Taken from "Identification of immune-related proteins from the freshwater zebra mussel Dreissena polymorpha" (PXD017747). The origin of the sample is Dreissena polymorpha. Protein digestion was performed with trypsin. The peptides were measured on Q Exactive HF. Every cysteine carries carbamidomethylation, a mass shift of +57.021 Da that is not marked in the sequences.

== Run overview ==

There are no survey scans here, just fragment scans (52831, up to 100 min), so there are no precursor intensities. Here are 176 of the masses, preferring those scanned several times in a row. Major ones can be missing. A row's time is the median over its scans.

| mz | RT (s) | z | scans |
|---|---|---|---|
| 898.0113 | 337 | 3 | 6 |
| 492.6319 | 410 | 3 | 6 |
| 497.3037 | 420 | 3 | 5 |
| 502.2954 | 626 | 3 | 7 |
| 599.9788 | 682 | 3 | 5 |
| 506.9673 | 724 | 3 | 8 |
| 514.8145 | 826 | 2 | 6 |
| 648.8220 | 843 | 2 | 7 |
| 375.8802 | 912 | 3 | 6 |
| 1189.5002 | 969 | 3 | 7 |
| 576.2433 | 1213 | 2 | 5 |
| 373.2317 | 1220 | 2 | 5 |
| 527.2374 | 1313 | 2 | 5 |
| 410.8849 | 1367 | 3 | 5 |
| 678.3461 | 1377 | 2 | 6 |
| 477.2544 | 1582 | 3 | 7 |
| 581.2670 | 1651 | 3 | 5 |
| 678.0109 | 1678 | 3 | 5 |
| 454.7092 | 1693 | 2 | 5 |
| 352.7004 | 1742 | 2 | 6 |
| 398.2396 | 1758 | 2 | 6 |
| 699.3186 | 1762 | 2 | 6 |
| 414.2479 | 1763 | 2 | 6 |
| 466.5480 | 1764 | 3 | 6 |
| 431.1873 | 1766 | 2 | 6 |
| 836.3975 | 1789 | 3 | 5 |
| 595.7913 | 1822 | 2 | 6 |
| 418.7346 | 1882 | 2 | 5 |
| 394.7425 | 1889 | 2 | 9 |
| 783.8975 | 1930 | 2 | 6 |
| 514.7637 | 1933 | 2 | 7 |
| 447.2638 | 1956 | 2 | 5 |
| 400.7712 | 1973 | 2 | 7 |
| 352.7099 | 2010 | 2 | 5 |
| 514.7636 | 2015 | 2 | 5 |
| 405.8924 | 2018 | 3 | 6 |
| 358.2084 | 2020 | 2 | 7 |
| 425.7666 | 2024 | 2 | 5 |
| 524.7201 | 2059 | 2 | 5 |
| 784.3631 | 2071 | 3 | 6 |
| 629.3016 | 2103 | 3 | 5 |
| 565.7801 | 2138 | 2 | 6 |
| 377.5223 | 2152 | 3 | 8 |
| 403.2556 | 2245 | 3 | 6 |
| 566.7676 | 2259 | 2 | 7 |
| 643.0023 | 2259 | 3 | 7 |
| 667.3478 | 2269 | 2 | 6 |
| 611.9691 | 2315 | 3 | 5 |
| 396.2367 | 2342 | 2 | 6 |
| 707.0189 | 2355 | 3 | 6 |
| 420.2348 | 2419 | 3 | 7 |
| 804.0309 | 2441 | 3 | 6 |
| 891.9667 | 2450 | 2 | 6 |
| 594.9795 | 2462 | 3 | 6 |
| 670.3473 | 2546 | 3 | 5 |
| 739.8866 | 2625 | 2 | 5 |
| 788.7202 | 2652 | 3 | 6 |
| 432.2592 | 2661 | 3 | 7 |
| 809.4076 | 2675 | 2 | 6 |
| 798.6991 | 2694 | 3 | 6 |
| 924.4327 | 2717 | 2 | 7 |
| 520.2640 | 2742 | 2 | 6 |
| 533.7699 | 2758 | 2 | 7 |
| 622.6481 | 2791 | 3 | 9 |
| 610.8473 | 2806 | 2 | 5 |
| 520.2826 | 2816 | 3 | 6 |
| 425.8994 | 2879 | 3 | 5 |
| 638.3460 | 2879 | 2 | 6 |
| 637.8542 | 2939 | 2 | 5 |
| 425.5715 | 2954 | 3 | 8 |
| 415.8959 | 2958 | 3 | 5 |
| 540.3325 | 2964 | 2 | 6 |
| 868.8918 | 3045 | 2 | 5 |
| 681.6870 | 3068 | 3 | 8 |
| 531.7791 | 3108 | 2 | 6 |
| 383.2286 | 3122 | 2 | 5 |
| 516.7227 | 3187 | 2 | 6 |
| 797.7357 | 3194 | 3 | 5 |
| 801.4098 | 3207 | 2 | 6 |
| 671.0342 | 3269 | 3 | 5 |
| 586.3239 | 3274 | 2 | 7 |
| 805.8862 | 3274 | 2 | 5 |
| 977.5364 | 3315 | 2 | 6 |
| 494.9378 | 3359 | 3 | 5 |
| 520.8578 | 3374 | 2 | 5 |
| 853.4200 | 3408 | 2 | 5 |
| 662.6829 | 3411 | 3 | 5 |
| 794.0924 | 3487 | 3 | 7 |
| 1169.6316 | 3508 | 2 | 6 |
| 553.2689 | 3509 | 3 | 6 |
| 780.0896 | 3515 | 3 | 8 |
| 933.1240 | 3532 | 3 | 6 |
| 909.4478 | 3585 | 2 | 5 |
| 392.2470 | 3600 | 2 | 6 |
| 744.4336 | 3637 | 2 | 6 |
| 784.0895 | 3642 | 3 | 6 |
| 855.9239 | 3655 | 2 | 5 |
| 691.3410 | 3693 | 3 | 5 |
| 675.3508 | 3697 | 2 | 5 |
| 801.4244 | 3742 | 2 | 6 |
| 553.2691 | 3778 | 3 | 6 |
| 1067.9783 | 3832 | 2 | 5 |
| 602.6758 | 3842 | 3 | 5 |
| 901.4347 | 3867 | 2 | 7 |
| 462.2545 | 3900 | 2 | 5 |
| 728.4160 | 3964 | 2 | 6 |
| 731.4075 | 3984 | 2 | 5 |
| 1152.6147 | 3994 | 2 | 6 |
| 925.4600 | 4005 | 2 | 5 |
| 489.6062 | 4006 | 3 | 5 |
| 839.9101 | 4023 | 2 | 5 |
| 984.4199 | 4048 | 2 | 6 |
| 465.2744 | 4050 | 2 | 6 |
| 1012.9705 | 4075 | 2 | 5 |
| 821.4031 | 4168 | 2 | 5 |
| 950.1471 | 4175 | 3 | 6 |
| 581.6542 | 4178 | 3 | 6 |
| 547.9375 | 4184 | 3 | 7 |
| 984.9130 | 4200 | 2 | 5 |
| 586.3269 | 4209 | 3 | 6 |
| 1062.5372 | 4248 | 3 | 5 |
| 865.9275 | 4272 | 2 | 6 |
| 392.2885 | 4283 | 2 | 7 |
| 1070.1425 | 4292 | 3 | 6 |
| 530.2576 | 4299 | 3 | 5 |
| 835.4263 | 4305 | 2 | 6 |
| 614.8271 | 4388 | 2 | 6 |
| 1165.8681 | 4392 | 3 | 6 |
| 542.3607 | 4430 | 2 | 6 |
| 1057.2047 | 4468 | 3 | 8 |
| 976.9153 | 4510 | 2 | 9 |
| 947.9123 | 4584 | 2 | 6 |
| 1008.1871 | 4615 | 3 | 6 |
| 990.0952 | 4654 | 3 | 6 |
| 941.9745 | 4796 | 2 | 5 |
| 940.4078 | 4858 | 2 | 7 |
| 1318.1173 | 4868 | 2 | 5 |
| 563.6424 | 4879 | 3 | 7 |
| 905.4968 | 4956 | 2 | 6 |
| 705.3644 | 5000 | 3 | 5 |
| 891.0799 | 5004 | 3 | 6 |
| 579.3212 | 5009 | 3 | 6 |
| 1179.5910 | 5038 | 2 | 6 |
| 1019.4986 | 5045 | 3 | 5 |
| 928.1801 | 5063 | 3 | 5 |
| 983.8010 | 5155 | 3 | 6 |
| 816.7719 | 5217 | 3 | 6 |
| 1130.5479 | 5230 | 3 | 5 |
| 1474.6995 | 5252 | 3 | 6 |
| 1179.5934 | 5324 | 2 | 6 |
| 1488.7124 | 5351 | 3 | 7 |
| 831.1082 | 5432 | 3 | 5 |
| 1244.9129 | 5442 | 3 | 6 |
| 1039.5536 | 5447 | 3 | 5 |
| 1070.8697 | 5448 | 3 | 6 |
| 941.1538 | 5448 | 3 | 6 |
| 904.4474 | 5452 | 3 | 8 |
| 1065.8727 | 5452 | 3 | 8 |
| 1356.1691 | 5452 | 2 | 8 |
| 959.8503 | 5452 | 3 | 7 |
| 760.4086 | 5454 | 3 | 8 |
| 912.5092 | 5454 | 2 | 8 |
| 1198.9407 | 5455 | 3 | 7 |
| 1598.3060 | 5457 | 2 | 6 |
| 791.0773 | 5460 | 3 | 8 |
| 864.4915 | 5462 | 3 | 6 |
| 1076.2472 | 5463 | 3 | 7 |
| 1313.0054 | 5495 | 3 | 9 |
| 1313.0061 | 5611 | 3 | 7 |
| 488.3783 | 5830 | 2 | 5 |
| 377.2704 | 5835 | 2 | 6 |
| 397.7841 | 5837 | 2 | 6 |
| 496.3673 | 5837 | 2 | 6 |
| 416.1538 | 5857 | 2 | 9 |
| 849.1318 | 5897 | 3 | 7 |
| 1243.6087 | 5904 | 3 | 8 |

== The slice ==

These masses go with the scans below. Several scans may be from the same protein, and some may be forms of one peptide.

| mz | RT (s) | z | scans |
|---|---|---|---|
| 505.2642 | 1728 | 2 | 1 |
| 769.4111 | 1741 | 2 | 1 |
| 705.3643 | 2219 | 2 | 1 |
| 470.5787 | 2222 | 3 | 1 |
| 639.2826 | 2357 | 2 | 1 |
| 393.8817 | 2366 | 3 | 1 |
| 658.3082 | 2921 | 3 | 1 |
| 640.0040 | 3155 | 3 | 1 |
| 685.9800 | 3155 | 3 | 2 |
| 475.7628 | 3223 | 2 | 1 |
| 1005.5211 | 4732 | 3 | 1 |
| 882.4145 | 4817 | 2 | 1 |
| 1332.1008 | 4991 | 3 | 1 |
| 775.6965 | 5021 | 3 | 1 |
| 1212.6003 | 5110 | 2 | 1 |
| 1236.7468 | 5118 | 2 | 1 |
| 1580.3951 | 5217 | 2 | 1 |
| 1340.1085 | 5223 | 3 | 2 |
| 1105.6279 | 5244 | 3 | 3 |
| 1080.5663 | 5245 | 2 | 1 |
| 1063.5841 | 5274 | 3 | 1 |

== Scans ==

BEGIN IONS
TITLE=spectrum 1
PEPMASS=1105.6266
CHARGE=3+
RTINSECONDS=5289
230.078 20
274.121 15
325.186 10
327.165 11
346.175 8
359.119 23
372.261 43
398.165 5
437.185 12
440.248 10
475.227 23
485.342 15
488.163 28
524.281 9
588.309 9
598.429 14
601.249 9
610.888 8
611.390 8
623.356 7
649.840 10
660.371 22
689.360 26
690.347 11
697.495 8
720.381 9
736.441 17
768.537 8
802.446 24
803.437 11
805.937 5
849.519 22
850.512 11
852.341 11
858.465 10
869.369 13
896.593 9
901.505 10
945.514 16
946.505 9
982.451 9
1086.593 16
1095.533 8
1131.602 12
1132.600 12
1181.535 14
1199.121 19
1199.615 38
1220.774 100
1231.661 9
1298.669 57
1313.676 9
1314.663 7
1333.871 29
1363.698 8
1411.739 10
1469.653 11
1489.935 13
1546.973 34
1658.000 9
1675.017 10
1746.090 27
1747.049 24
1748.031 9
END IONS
First choice: no reliable match

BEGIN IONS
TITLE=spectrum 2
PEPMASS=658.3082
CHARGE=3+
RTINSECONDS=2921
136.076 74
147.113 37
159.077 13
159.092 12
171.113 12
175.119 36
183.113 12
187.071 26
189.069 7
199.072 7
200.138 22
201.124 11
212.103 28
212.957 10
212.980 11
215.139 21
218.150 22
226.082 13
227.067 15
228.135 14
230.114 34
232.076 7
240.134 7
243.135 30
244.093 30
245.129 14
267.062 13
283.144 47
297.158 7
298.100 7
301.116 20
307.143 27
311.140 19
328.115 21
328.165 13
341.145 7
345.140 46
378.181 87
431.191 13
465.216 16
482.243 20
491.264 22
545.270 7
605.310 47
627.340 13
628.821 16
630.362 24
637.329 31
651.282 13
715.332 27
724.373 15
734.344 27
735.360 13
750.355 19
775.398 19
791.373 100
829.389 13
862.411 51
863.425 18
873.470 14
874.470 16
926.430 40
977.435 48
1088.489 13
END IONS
First choice: none found

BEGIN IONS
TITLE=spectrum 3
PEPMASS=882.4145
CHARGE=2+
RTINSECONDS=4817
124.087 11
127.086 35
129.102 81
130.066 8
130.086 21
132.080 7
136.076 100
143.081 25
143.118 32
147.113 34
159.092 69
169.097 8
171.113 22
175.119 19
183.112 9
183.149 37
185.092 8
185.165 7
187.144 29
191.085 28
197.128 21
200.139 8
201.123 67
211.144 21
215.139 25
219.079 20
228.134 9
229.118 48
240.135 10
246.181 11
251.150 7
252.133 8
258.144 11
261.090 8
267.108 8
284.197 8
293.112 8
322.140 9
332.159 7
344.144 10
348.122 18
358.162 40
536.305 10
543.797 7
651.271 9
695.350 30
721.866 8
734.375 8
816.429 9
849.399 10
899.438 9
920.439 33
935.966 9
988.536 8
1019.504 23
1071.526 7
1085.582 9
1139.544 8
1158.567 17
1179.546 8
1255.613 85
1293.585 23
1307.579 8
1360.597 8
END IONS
First choice: DLELNCVADMDEVLK [98%]
Protein: Secernin-2 (DPMN_063396, A0A9D4HJ25)
Matched peaks:
  147.11 y1
  734.38 y6
  849.40 y7
  920.44 y8
  1019.50 y9
  1179.55 y10
  1293.59 y11
  229.12 b2
  358.16 b3
  129.10 y1-H2O
  130.09 y1-NH3
  201.12 a2
  344.14 int DEV

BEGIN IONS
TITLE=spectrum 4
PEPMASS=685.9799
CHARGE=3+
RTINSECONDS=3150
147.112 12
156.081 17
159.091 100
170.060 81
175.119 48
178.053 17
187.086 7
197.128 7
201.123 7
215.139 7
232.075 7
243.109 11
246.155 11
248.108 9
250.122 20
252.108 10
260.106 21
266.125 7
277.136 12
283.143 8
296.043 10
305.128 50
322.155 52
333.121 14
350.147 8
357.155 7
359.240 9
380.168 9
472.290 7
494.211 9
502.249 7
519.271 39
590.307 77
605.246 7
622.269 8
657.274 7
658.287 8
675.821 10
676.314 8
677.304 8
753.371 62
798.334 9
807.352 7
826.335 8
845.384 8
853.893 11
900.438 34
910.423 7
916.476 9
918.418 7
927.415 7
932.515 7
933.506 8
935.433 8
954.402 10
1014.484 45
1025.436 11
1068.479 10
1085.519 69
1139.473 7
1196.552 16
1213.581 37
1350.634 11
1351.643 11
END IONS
First choice: WYNQNHQANFYACLAR [99%]
Protein: Secreted protein (DPMN_123999, A0A9D4GVC5)
Matched peaks:
  175.12 y1
  246.16 y2
  359.24 y3
  519.27 y4
  590.31 y5
  753.37 y6
  900.44 y7
  1014.48 y8
  1085.52 y9
  1213.58 y10
  1350.63 y11
  675.82 y11++
  853.89 y14++
  935.43 y15++
  350.15 b2
  502.25 y4-NH3
  1196.55 y10-NH3
  845.38 y14-NH3++
  1139.47 b9-NH3
  322.16 a2
  232.08 int AC
  243.11 int NQ
  252.11 int NH
  266.13 int HQ
  380.17 int QNH
  494.21 int NQNH
  159.09 immonium W
  1351.64 y11 13C

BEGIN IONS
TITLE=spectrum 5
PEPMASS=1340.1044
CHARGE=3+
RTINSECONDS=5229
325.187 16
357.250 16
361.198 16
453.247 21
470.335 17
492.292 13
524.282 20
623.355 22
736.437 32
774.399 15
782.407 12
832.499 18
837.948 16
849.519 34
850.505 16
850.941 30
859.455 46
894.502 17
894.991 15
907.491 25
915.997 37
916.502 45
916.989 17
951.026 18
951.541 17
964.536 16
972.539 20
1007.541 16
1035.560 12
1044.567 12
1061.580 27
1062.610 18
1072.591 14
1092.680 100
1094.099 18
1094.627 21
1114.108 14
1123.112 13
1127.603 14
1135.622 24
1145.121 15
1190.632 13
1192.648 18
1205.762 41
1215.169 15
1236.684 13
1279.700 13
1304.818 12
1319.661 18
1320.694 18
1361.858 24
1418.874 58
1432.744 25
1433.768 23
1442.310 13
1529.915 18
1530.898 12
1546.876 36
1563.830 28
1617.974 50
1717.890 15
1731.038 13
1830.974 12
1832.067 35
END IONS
First choice: HLQLAIRNDEELNK[+43.0058]LLSGVTIAQGGVLPNIQAVLLPK [85%]; anything else [15%]
Protein: Histone H2A (DPMN_003382, A0A9D4NJW2)
Matched peaks:
  357.25 y3
  470.34 y4
  1092.68 y10
  1205.76 y11
  1304.82 y12
  1361.86 y13
  1418.87 y14
  1617.97 y16
  1731.04 y17
  492.29 b4
  1061.58 b9
  1190.63 b10
  1319.66 b11
  1432.74 b12
  1717.89 b14
  859.46 b14++
  1830.97 b15
  916.00 b15++
  972.54 b16++
  1044.57 b18++
  1094.10 b19++
  1236.68 b22++
  1529.92 y15-NH3
  361.20 b3-H2O
  850.94 b14-NH3++
  907.49 b15-NH3++
  1007.54 b17-NH3++
  1035.56 b18-H2O++
  1135.62 b20-H2O++
  1192.65 b21-NH3++
  1320.69 b24-NH3++
  325.19 int LPN
  453.25 int PNIQ
  524.28 int PNIQA
  623.36 int PNIQAV
  916.50 b15++ 13C

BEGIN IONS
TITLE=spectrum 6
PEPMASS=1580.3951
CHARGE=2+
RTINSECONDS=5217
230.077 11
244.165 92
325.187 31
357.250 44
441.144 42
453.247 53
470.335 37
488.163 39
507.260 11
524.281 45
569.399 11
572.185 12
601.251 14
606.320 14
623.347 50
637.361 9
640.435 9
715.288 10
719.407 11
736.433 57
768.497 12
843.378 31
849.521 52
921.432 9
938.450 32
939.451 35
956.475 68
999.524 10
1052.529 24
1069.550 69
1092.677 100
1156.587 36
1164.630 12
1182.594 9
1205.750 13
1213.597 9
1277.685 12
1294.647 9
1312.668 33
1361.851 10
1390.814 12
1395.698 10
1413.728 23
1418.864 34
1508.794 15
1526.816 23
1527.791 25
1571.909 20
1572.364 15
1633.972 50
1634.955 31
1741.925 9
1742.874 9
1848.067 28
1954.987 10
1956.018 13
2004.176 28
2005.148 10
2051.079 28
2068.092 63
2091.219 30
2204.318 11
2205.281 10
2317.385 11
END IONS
First choice: NDEELNKLLSGVTISQGGVLPNIQAVLLPK [90%]
Protein: a variant or close relative of Histone H2A (DPMN_003382, A0A9D4NJW2)
Matched peaks:
  244.17 y2
  357.25 y3
  470.34 y4
  569.40 y5
  640.44 y6
  768.50 y7
  1092.68 y10
  1205.75 y11
  1361.85 y13
  1418.86 y14
  1633.97 y16
  1848.07 y18
  2004.18 y20
  2091.22 y21
  2204.32 y22
  2317.39 y23
  230.08 b2
  488.16 b4
  601.25 b5
  715.29 b6
  843.38 b7
  956.48 b8
  1069.55 b9
  1156.59 b10
  1213.60 b11
  1312.67 b12
  1413.73 b13
  1526.82 b14
  1741.93 b16
  1954.99 b19
  2068.09 b20
  938.45 b8-H2O
  939.45 b8-NH3
  1052.53 b9-NH3
  1294.65 b12-H2O
  1395.70 b13-H2O
  1508.79 b14-H2O
  2051.08 b20-NH3
  325.19 int LPN
  453.25 int PNIQ
  524.28 int PNIQA
  623.35 int PNIQAV

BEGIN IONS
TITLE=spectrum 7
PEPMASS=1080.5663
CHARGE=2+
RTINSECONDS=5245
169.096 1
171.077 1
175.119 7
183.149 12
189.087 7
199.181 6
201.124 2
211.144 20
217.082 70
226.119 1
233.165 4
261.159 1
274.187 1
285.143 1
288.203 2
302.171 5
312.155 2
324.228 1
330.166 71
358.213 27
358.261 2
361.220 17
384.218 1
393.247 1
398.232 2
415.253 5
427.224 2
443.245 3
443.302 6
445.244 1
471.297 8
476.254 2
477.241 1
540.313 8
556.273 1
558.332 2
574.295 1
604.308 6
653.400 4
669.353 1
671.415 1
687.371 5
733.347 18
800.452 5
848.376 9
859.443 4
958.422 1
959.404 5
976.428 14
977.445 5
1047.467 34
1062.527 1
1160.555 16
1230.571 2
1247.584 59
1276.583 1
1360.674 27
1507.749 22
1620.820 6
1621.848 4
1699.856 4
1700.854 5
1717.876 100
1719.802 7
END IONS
First choice: SELIPLFISLAQDEQDSVR [99%]
Protein: Phosphatase PP2A regulatory subunit A/Splicing factor 3B subunit 1-like HEAT repeat domain-containing protein (DPMN_058194, A0A9D4C1Q3)
Matched peaks:
  175.12 y1
  274.19 y2
  361.22 y3
  604.31 y5
  733.35 y6
  848.38 y7
  976.43 y8
  1047.47 y9
  1160.56 y10
  1247.58 y11
  1360.67 y12
  1507.75 y13
  1620.82 y14
  1717.88 y15
  859.44 y15++
  217.08 b2
  330.17 b3
  443.25 b4
  800.45 b7
  958.42 y8-H2O
  959.40 y8-NH3
  1230.57 y11-NH3
  1699.86 y15-H2O
  1700.85 y15-NH3
  312.16 b3-H2O
  189.09 a2
  302.17 a3
  415.25 a4
  183.15 int IP-CO
  201.12 int IS
  211.14 int IP
  233.17 int LF-CO
  261.16 int LF
  324.23 int LIP
  358.21 int PLF
  471.30 int IPLF
  558.33 int PLFIS
  671.42 int PLFISL

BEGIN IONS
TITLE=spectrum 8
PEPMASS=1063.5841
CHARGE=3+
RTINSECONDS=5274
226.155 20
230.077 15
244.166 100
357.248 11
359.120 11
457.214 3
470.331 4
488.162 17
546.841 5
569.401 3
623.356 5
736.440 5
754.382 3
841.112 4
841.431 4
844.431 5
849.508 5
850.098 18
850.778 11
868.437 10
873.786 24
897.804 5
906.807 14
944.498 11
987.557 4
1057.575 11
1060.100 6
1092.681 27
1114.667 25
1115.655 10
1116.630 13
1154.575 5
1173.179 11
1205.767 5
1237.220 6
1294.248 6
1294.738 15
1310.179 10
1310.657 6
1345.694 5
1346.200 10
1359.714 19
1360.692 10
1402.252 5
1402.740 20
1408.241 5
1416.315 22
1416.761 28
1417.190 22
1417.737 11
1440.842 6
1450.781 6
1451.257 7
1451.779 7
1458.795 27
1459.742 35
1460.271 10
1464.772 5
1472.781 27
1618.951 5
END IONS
First choice: not identified

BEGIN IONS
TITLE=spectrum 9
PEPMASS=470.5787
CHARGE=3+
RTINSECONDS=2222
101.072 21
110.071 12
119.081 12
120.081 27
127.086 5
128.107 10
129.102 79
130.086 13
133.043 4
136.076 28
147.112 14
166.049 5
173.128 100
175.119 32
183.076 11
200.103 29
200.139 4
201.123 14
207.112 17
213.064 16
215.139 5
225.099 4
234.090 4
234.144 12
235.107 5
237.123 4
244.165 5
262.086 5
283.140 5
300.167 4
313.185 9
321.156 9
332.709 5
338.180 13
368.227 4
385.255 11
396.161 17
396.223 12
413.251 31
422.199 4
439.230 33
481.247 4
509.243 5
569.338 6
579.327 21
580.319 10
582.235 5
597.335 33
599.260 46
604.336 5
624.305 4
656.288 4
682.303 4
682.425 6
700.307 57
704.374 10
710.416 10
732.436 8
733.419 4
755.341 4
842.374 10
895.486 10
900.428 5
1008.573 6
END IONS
First choice: KGNLPSITCTYR [99%]
Protein: Secreted protein (DPMN_123999, A0A9D4GVC5)
Matched peaks:
  175.12 y1
  338.18 y2
  439.23 y3
  599.26 y4
  700.31 y5
  900.43 y7
  300.17 b3
  413.25 b4
  597.34 b6
  710.42 b7
  321.16 y2-NH3
  422.20 y3-NH3
  582.24 y4-NH3
  682.30 y5-H2O
  283.14 b3-NH3
  396.22 b4-NH3
  579.33 b6-H2O
  385.26 a4
  569.34 a6
  682.43 a7
  133.04 immonium C(cam)
  136.08 immonium Y

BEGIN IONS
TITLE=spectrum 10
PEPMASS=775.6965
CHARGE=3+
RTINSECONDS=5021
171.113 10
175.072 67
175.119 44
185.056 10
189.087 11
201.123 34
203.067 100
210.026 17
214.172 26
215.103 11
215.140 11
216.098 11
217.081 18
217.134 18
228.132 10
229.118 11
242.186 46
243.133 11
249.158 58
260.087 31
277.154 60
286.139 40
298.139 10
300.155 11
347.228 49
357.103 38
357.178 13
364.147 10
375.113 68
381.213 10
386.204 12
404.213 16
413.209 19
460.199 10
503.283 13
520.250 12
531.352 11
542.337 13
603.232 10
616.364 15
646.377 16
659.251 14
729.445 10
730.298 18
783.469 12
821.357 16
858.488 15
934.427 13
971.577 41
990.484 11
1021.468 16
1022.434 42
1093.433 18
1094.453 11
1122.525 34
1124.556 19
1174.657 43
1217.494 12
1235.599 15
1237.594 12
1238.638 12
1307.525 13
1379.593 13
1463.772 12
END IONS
First choice: SDGDIDVCHFAYEAVDALKLS [90%]
Protein: Phosphatase PP2A regulatory subunit A/Splicing factor 3B subunit 1-like HEAT repeat domain-containing protein (DPMN_058194, A0A9D4C1Q3)
Matched peaks:
  347.23 y3
  531.35 y5
  646.38 y6
  1463.77 y13
  203.07 b2
  260.09 b3
  375.11 b4
  603.23 b6
  1217.49 b11
  201.12 y2-H2O
  185.06 b2-H2O
  357.10 b4-H2O
  175.07 a2
  286.14 int GDI
  300.16 int EAV
  357.18 int AVDA

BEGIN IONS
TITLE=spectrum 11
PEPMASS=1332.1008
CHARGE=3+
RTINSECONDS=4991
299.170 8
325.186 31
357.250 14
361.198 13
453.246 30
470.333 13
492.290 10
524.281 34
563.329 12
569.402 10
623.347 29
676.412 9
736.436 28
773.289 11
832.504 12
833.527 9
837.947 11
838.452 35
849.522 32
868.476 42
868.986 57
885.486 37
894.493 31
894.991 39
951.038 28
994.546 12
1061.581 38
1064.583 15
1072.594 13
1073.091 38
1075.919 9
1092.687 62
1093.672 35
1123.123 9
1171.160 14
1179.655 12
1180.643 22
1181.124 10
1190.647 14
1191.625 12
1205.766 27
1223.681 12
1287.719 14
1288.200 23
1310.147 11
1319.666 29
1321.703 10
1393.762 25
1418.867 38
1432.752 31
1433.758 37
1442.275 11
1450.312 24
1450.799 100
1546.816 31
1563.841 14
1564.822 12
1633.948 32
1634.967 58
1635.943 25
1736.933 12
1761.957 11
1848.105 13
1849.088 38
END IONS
First choice: HLQLAIRNDEELNKLLSGVTISQGGVLPNIQAVLLPK selected as M+3 [99%]
Protein: a variant or close relative of Histone H2A (DPMN_003382, A0A9D4NJW2)
Matched peaks:
  357.25 y3
  470.33 y4
  569.40 y5
  1092.69 y10
  1205.77 y11
  1418.87 y14
  1633.95 y16
  1848.11 y18
  492.29 b4
  563.33 b5
  676.41 b6
  832.50 b7
  1061.58 b9
  1190.65 b10
  1319.67 b11
  1432.75 b12
  1546.82 b13
  837.95 b14++
  894.49 b15++
  951.04 b16++
  994.55 b17++
  1072.59 b19++
  1123.12 b20++
  1179.66 b21++
  1393.76 b26++
  1450.31 b27++
  361.20 b3-H2O
  885.49 b15-H2O++
  1171.16 b21-NH3++
  299.17 int QAV
  325.19 int LPN
  453.25 int PNIQ
  524.28 int PNIQA
  623.35 int PNIQAV
  838.45 b14++ 13C
  894.99 b15++ 13C
  1073.09 b19++ 13C
  1433.76 b12 13C

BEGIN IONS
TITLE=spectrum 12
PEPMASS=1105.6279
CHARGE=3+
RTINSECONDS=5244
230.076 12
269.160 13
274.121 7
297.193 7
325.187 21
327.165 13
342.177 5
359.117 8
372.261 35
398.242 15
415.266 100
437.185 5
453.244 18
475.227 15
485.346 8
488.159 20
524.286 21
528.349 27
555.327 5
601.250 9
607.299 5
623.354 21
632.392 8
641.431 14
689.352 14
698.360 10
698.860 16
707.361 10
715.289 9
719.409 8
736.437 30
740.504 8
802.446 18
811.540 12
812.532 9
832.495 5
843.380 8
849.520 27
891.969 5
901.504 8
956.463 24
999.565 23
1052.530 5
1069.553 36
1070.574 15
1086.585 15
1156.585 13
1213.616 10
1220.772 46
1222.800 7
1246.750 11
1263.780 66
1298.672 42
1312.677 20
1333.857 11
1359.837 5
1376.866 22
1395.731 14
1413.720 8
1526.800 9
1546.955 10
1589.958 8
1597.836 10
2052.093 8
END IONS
First choice: NDEELNKLLSGVTIAQGGVLPNIQAVLLPK[+43.0058]K [90%]
Protein: Histone H2A (DPMN_003382, A0A9D4NJW2)
Matched peaks:
  415.27 y3
  528.35 y4
  641.43 y5
  740.50 y6
  811.54 y7
  1263.78 y11
  632.39 y11++
  1376.87 y12
  1589.96 y15
  230.08 b2
  359.12 b3
  488.16 b4
  601.25 b5
  715.29 b6
  843.38 b7
  956.46 b8
  1069.55 b9
  1156.59 b10
  1213.62 b11
  607.30 b11++
  1312.68 b12
  1413.72 b13
  707.36 b13++
  1526.80 b14
  1597.84 b15
  891.97 b17++
  2052.09 b20
  398.24 y3-NH3
  1246.75 y11-NH3
  1359.84 y12-NH3
  1052.53 b9-NH3
  1395.73 b13-H2O
  698.36 b13-H2O++
  698.86 b13-NH3++
  269.16 int PK[+43.0058]
  325.19 int LPN
  342.18 int QGGV
  453.24 int PNIQ
  623.35 int PNIQAV

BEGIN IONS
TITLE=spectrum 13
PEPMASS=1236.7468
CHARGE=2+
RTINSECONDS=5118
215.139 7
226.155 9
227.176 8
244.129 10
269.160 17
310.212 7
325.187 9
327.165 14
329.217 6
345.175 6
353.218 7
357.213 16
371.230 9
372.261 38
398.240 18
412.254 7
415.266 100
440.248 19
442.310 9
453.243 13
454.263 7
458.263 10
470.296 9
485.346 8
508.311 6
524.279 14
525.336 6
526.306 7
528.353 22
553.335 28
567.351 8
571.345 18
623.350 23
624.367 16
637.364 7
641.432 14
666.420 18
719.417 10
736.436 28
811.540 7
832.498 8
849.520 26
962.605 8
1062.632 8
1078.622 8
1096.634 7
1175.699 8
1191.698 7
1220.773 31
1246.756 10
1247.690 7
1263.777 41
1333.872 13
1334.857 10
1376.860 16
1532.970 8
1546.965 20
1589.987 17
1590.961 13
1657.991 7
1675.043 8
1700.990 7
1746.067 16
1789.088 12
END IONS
Relative to scan 12, this peptide measures about 842.38 Da lighter. Recurring here: that scan's y3, y4, y5, y7, y11, y12 and y15. Shifted by that mass: scan 12's b9 to 227.18 (b2 here), b11 to 371.23 (b4 here), b12 to 470.30 (b5 here), b13 to 571.35 (b6 here).
First choice: LLSGVTIAQGGVLPNIQAVLLPK[+43.0058]K [90%]
Protein: Histone H2A (DPMN_003382, A0A9D4NJW2)
Matched peaks:
  415.27 y3
  528.35 y4
  641.43 y5
  811.54 y7
  1263.78 y11
  1376.86 y12
  1532.97 y14
  1589.99 y15
  1789.09 y17
  227.18 b2
  371.23 b4
  470.30 b5
  571.35 b6
  1096.63 b12
  398.24 y3-NH3
  1246.76 y11-NH3
  1700.99 y16-NH3
  353.22 b4-H2O
  553.34 b6-H2O
  666.42 b7-H2O
  1078.62 b12-H2O
  1191.70 b13-H2O
  215.14 int TI
  244.13 int SGV
  269.16 int PK[+43.0058]
  310.21 int VLP
  325.19 int LPN
  345.18 int SGVT
  357.21 int LSGV
  412.25 int IQAV
  453.24 int PNIQ
  524.28 int PNIQA
  623.35 int PNIQAV

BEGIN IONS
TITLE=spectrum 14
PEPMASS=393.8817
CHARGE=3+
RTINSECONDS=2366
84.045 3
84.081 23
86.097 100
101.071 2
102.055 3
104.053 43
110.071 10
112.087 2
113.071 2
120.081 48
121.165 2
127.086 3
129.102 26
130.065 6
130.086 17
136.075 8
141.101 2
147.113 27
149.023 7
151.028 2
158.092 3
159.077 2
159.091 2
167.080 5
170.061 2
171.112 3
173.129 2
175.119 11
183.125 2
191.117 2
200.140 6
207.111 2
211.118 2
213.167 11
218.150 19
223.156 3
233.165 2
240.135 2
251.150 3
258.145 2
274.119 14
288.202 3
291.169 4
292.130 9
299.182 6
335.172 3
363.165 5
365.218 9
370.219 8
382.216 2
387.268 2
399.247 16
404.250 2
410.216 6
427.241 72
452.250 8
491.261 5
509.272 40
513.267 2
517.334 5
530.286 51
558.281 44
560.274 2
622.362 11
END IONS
First choice: RAAAGMLGSFAK [99%]
Protein: Phosphatase PP2A regulatory subunit A/Splicing factor 3B subunit 1-like HEAT repeat domain-containing protein (DPMN_058194, A0A9D4C1Q3)
Matched peaks:
  147.11 y1
  218.15 y2
  365.22 y3
  452.25 y4
  509.27 y5
  622.36 y6
  299.18 b3
  370.22 b4
  427.24 b5
  558.28 b6
  129.10 y1-H2O
  130.09 y1-NH3
  200.14 y2-H2O
  491.26 y5-H2O
  211.12 b2-NH3
  410.22 b5-NH3
  399.25 a5
  530.29 a6
  171.11 int LG
  240.14 int LGS-H2O
  258.15 int LGS
  274.12 int GSF-H2O
  292.13 int GSF
  363.17 int GSFA
  84.08 immonium K-NH3
  86.10 immonium L/I
  104.05 immonium M
  112.09 immonium R-NH3
  120.08 immonium F

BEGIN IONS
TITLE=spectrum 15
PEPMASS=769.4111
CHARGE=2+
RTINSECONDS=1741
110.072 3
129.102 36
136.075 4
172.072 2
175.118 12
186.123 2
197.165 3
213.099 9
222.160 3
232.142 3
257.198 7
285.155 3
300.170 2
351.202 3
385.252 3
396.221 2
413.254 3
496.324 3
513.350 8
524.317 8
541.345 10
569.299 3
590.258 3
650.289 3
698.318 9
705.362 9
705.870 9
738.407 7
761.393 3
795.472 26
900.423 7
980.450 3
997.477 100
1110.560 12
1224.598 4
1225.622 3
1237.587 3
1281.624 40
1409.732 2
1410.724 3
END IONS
Relative to scan 9, this peptide measures about 128.09 Da heavier. Shared peaks include that scan's y1 and y7. Shifted by that mass: that scan's b4 to 541.35 (b5 here).
First choice: KKGNLPSITCTYR [99%]
Protein: Secreted protein (DPMN_123999, A0A9D4GVC5)
Matched peaks:
  175.12 y1
  900.42 y7
  997.48 y8
  1110.56 y9
  1224.60 y10
  1281.62 y11
  705.36 y12++
  257.20 b2
  541.35 b5
  980.45 y8-NH3
  524.32 b5-NH3
  513.35 a5
  172.07 int GN
  186.12 int KG
  285.16 int GNL
  413.25 int KGNL
  136.08 immonium Y
  705.87 y12++ 13C

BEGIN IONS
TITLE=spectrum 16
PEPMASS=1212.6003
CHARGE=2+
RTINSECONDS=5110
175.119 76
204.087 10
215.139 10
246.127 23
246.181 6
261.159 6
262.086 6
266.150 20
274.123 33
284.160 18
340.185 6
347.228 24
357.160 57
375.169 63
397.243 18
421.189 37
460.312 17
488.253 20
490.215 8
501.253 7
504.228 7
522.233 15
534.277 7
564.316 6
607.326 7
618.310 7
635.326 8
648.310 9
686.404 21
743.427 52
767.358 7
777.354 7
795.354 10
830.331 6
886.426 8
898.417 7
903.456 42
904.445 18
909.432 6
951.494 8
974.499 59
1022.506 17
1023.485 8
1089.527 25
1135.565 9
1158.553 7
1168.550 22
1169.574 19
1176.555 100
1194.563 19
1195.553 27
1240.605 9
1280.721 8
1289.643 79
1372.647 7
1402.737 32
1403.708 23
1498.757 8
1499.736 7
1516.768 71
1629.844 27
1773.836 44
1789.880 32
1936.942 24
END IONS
First choice: LTCLFCINLLSDACGPELTVK [99%]
Protein: Phosphatase PP2A regulatory subunit A/Splicing factor 3B subunit 1-like HEAT repeat domain-containing protein (DPMN_058194, A0A9D4C1Q3)
Matched peaks:
  246.18 y2
  347.23 y3
  460.31 y4
  686.40 y6
  743.43 y7
  903.46 y8
  974.50 y9
  1089.53 y10
  1176.56 y11
  1289.64 y12
  1402.74 y13
  1516.77 y14
  1629.84 y15
  1789.88 y16
  1936.94 y17
  215.14 b2
  375.17 b3
  488.25 b4
  635.33 b5
  795.35 b6
  1135.57 b9
  886.43 y8-NH3
  1158.55 y11-H2O
  1498.76 y14-H2O
  1499.74 y14-NH3
  357.16 b3-H2O
  607.33 a5
  767.36 a6
  246.13 int CL-CO
  261.16 int LF
  262.09 int TC
  274.12 int CL
  340.19 int PEL
  421.19 int CLF
  534.28 int LFCI

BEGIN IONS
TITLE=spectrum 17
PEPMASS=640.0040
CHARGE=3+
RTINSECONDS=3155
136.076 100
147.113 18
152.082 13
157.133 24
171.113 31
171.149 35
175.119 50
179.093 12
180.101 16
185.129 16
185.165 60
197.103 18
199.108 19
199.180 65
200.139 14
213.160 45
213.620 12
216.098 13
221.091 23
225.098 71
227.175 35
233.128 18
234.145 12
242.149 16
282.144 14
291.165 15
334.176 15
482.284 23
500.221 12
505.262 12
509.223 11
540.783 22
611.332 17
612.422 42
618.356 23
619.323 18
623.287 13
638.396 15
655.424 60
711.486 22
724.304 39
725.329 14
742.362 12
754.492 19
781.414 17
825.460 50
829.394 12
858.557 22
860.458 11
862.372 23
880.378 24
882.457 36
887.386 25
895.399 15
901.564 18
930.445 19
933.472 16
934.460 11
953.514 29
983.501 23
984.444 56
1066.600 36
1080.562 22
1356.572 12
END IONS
First choice: HSPSDLENHFVPLVK[+43.0058]R [40%]; anything else [60%]
Protein: Phosphatase PP2A regulatory subunit A/Splicing factor 3B subunit 1-like HEAT repeat domain-containing protein (DPMN_058194, A0A9D4C1Q3), if the peptide is right
Matched peaks:
  175.12 y1
  655.42 y5
  754.49 y6
  901.56 y7
  225.10 b2
  880.38 b8
  509.22 b9++
  638.40 y5-NH3
  882.46 y15-NH3++
  862.37 b8-H2O
  500.22 b9-H2O++
  623.29 b11-H2O++
  197.10 a2

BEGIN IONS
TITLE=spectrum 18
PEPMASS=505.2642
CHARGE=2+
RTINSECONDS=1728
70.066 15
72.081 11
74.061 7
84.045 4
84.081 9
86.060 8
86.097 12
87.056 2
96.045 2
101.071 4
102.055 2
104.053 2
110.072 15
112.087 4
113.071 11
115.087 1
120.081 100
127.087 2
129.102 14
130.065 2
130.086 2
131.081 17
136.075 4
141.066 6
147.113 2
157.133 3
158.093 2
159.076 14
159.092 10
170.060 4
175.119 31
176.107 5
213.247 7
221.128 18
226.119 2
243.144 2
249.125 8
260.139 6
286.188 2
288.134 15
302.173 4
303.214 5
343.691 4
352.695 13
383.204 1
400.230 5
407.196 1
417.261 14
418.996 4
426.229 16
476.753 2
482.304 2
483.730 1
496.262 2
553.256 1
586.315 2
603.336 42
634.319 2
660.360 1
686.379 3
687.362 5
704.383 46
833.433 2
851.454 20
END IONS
First choice: GTFTWNKR [99%]
Protein: Secreted protein (DPMN_123999, A0A9D4GVC5)
Matched peaks:
  175.12 y1
  303.21 y2
  417.26 y3
  603.34 y4
  302.17 y4++
  704.38 y5
  352.70 y5++
  851.45 y6
  426.23 y6++
  476.75 y7++
  159.08 b2
  407.20 b4
  158.09 y1-NH3
  286.19 y2-NH3
  400.23 y3-NH3
  586.32 y4-NH3
  686.38 y5-H2O
  687.36 y5-NH3
  343.69 y5-H2O++
  833.43 y6-H2O
  141.07 b2-H2O
  288.13 b3-H2O
  131.08 a2
  496.26 p-H2O++
  221.13 int TF-CO
  243.14 int NK
  249.13 int TF
  74.06 immonium T
  84.08 immonium K-NH3
  87.06 immonium N
  112.09 immonium R-NH3
  120.08 immonium F
  159.09 immonium W

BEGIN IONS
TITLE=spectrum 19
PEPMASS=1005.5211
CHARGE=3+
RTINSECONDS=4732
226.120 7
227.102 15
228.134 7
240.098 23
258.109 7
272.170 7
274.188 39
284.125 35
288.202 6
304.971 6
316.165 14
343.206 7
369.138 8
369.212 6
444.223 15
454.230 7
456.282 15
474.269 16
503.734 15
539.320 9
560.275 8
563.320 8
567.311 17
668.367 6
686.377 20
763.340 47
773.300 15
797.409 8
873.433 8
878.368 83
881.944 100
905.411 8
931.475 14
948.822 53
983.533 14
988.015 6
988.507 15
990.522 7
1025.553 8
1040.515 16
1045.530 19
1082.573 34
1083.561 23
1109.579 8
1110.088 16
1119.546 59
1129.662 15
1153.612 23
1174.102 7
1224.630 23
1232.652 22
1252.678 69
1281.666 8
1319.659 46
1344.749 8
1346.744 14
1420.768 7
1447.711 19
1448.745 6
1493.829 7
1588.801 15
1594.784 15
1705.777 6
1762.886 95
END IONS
First choice: AVGPEITEKDLVPAFQSLLKDCEAEVR [99%]
Protein: Phosphatase PP2A regulatory subunit A/Splicing factor 3B subunit 1-like HEAT repeat domain-containing protein (DPMN_058194, A0A9D4C1Q3)
Matched peaks:
  274.19 y2
  474.27 y4
  763.34 y6
  878.37 y7
  503.73 y8++
  1119.55 y9
  560.28 y9++
  1319.66 y11
  1447.71 y12
  1594.78 y13
  1762.89 y15
  881.94 y15++
  931.48 y16++
  988.02 y17++
  1045.53 y18++
  1109.58 y19++
  1174.10 y20++
  1224.63 y21++
  948.82 y25+++
  228.13 b3
  454.23 b5
  567.31 b6
  668.37 b7
  797.41 b8
  1040.52 b10
  1153.61 b11
  1252.68 b12
  1420.77 b14
  873.43 y15-NH3++
  539.32 a6
  227.10 int PE
  284.13 int GPE
  316.17 int PAF
  444.22 int PAFQ
  456.28 int KDLV
  1110.09 y19++ 13C

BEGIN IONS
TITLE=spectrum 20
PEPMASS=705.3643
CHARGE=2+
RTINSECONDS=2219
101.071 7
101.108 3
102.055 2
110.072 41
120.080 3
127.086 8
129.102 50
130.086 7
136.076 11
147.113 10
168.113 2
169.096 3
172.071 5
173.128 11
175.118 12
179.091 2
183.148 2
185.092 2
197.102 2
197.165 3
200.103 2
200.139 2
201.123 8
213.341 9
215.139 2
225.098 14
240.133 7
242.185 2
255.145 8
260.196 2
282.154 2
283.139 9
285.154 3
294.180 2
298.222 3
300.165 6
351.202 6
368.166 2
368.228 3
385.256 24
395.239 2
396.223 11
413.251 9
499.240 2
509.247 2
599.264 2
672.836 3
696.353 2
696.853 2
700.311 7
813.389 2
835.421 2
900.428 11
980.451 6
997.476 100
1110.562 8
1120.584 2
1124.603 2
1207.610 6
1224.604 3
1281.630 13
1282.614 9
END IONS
The same neutral mass as scan 9, at another charge and at about the same time. The peaks in common include that scan's b3, b4, y1, y4, y5 and y7.
First choice: KGNLPSITCTYR [99%]
Protein: Secreted protein (DPMN_123999, A0A9D4GVC5)
Matched peaks:
  175.12 y1
  599.26 y4
  700.31 y5
  813.39 y6
  900.43 y7
  997.48 y8
  499.24 y8++
  1110.56 y9
  1224.60 y10
  1281.63 y11
  300.17 b3
  413.25 b4
  980.45 y8-NH3
  168.11 b2-H2O
  169.10 b2-NH3
  282.15 b3-H2O
  283.14 b3-NH3
  395.24 b4-H2O
  396.22 b4-NH3
  101.11 a1
  385.26 a4
  696.35 p-H2O++
  696.85 p-NH3++
  172.07 int GN
  173.13 int SI-CO
  185.09 int PS
  201.12 int SI
  215.14 int IT
  285.15 int GNL
  136.08 immonium Y

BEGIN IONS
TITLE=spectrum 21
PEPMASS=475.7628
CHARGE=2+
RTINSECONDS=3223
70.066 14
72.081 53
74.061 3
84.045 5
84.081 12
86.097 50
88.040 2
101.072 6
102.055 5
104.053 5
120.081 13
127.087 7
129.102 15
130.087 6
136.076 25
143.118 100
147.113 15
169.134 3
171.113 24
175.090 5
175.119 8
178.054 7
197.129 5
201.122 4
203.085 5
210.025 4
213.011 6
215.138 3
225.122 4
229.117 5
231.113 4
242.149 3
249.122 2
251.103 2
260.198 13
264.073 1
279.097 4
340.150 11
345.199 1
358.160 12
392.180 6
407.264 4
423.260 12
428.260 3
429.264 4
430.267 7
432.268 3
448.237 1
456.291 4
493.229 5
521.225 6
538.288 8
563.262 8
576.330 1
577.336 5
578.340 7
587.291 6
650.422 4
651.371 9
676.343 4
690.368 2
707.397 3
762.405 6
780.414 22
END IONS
First choice: AVELDYLK [99%]
Protein: Phosphatase PP2A regulatory subunit A/Splicing factor 3B subunit 1-like HEAT repeat domain-containing protein (DPMN_058194, A0A9D4C1Q3)
Matched peaks:
  147.11 y1
  260.20 y2
  423.26 y3
  538.29 y4
  651.37 y5
  780.41 y6
  171.11 b2
  129.10 y1-H2O
  130.09 y1-NH3
  762.41 y6-H2O
  143.12 a2
  201.12 int VE-CO
  229.12 int VE
  251.10 int DY-CO
  279.10 int DY
  340.15 int ELD-H2O
  358.16 int ELD
  392.18 int LDY
  521.23 int ELDY
  72.08 immonium V
  84.05 immonium E-H2O
  84.08 immonium K-NH3
  86.10 immonium L/I
  88.04 immonium D
  102.06 immonium E
  136.08 immonium Y

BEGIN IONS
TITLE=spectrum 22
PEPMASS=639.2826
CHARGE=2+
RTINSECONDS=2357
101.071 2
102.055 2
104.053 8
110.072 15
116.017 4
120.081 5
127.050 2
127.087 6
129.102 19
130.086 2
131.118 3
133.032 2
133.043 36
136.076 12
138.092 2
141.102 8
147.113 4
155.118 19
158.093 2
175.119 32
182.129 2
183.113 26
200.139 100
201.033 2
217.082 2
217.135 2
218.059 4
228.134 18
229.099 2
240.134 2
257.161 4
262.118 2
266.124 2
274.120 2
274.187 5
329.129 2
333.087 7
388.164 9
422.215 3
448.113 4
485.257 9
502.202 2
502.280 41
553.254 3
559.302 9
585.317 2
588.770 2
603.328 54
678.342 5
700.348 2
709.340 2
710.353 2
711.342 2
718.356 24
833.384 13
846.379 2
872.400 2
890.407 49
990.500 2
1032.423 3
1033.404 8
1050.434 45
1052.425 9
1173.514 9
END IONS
First choice: NLCGDDTPMVR [99%]
Protein: Phosphatase PP2A regulatory subunit A/Splicing factor 3B subunit 1-like HEAT repeat domain-containing protein (DPMN_058194, A0A9D4C1Q3)
Matched peaks:
  175.12 y1
  274.19 y2
  502.28 y4
  603.33 y5
  718.36 y6
  833.38 y7
  890.41 y8
  1050.43 y9
  228.13 b2
  388.16 b3
  158.09 y1-NH3
  257.16 y2-NH3
  485.26 y4-NH3
  585.32 y5-H2O
  700.35 y6-H2O
  872.40 y8-H2O
  1032.42 y9-H2O
  1033.40 y9-NH3
  200.14 a2
  217.08 int DT
  218.06 int CG
  229.10 int PM
  274.12 int LC
  333.09 int CGD
  448.11 int CGDD
  104.05 immonium M
  133.04 immonium C(cam)

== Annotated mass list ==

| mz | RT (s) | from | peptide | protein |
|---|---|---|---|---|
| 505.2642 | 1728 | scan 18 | GTFTWNKR | Secreted protein (A0A9D4GVC5) |
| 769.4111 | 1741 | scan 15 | KKGNLPSITCTYR | Secreted protein (A0A9D4GVC5) |
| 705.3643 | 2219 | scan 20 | KGNLPSITCTYR | Secreted protein (A0A9D4GVC5) |
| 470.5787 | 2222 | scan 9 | KGNLPSITCTYR | Secreted protein (A0A9D4GVC5) |
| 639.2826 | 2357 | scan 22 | NLCGDDTPMVR | Phosphatase PP2A regulatory subunit A/Splicing factor 3B subunit 1-like HEAT repeat domain-containing protein (A0A9D4C1Q3) |
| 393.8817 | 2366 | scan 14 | RAAAGMLGSFAK | Phosphatase PP2A regulatory subunit A/Splicing factor 3B subunit 1-like HEAT repeat domain-containing protein (A0A9D4C1Q3) |
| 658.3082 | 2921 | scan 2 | unassigned | - |
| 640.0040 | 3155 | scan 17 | HSPSDLENHFVPLVK[+43.0058]R (only a guess) | Phosphatase PP2A regulatory subunit A/Splicing factor 3B subunit 1-like HEAT repeat domain-containing protein (A0A9D4C1Q3), if the peptide is right |
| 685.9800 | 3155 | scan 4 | WYNQNHQANFYACLAR | Secreted protein (A0A9D4GVC5) |
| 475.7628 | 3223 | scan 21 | AVELDYLK | Phosphatase PP2A regulatory subunit A/Splicing factor 3B subunit 1-like HEAT repeat domain-containing protein (A0A9D4C1Q3) |
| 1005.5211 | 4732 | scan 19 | AVGPEITEKDLVPAFQSLLKDCEAEVR | Phosphatase PP2A regulatory subunit A/Splicing factor 3B subunit 1-like HEAT repeat domain-containing protein (A0A9D4C1Q3) |
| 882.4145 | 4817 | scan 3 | DLELNCVADMDEVLK | Secernin-2 (A0A9D4HJ25) |
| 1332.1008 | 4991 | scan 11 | HLQLAIRNDEELNKLLSGVTISQGGVLPNIQAVLLPK selected as M+3 | a variant or close relative of Histone H2A (A0A9D4NJW2) |
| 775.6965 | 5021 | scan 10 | SDGDIDVCHFAYEAVDALKLS | Phosphatase PP2A regulatory subunit A/Splicing factor 3B subunit 1-like HEAT repeat domain-containing protein (A0A9D4C1Q3) |
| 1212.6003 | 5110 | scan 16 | LTCLFCINLLSDACGPELTVK | Phosphatase PP2A regulatory subunit A/Splicing factor 3B subunit 1-like HEAT repeat domain-containing protein (A0A9D4C1Q3) |
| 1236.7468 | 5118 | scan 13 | LLSGVTIAQGGVLPNIQAVLLPK[+43.0058]K | Histone H2A (A0A9D4NJW2) |
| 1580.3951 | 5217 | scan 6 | NDEELNKLLSGVTISQGGVLPNIQAVLLPK | a variant or close relative of Histone H2A (A0A9D4NJW2) |
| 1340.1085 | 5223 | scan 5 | HLQLAIRNDEELNK[+43.0058]LLSGVTIAQGGVLPNIQAVLLPK | Histone H2A (A0A9D4NJW2) |
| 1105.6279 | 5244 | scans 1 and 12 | NDEELNKLLSGVTIAQGGVLPNIQAVLLPK[+43.0058]K | Histone H2A (A0A9D4NJW2) |
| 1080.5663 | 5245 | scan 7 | SELIPLFISLAQDEQDSVR | Phosphatase PP2A regulatory subunit A/Splicing factor 3B subunit 1-like HEAT repeat domain-containing protein (A0A9D4C1Q3) |
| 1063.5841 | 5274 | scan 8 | unassigned | - |

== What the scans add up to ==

- Scans 4, 9, 15, 18 and 20: 4 peptides of Secreted protein (DPMN_123999, A0A9D4GVC5). These scans cover residues 29-36, 59-71 and 79-94 of its 144 residues.
- Scans 5, 6, 11, 12 and 13: 5 peptides of Histone H2A (DPMN_003382, A0A9D4NJW2) or of its close relatives.
- Scans 7, 10, 14, 16, 19, 21 and 22: 7 peptides of Phosphatase PP2A regulatory subunit A/Splicing factor 3B subunit 1-like HEAT repeat domain-containing protein (DPMN_058194, A0A9D4C1Q3). These scans cover residues 214-263, 315-341, 541-561 and 611-631 of its 631 residues. Scan 17 may belong here too.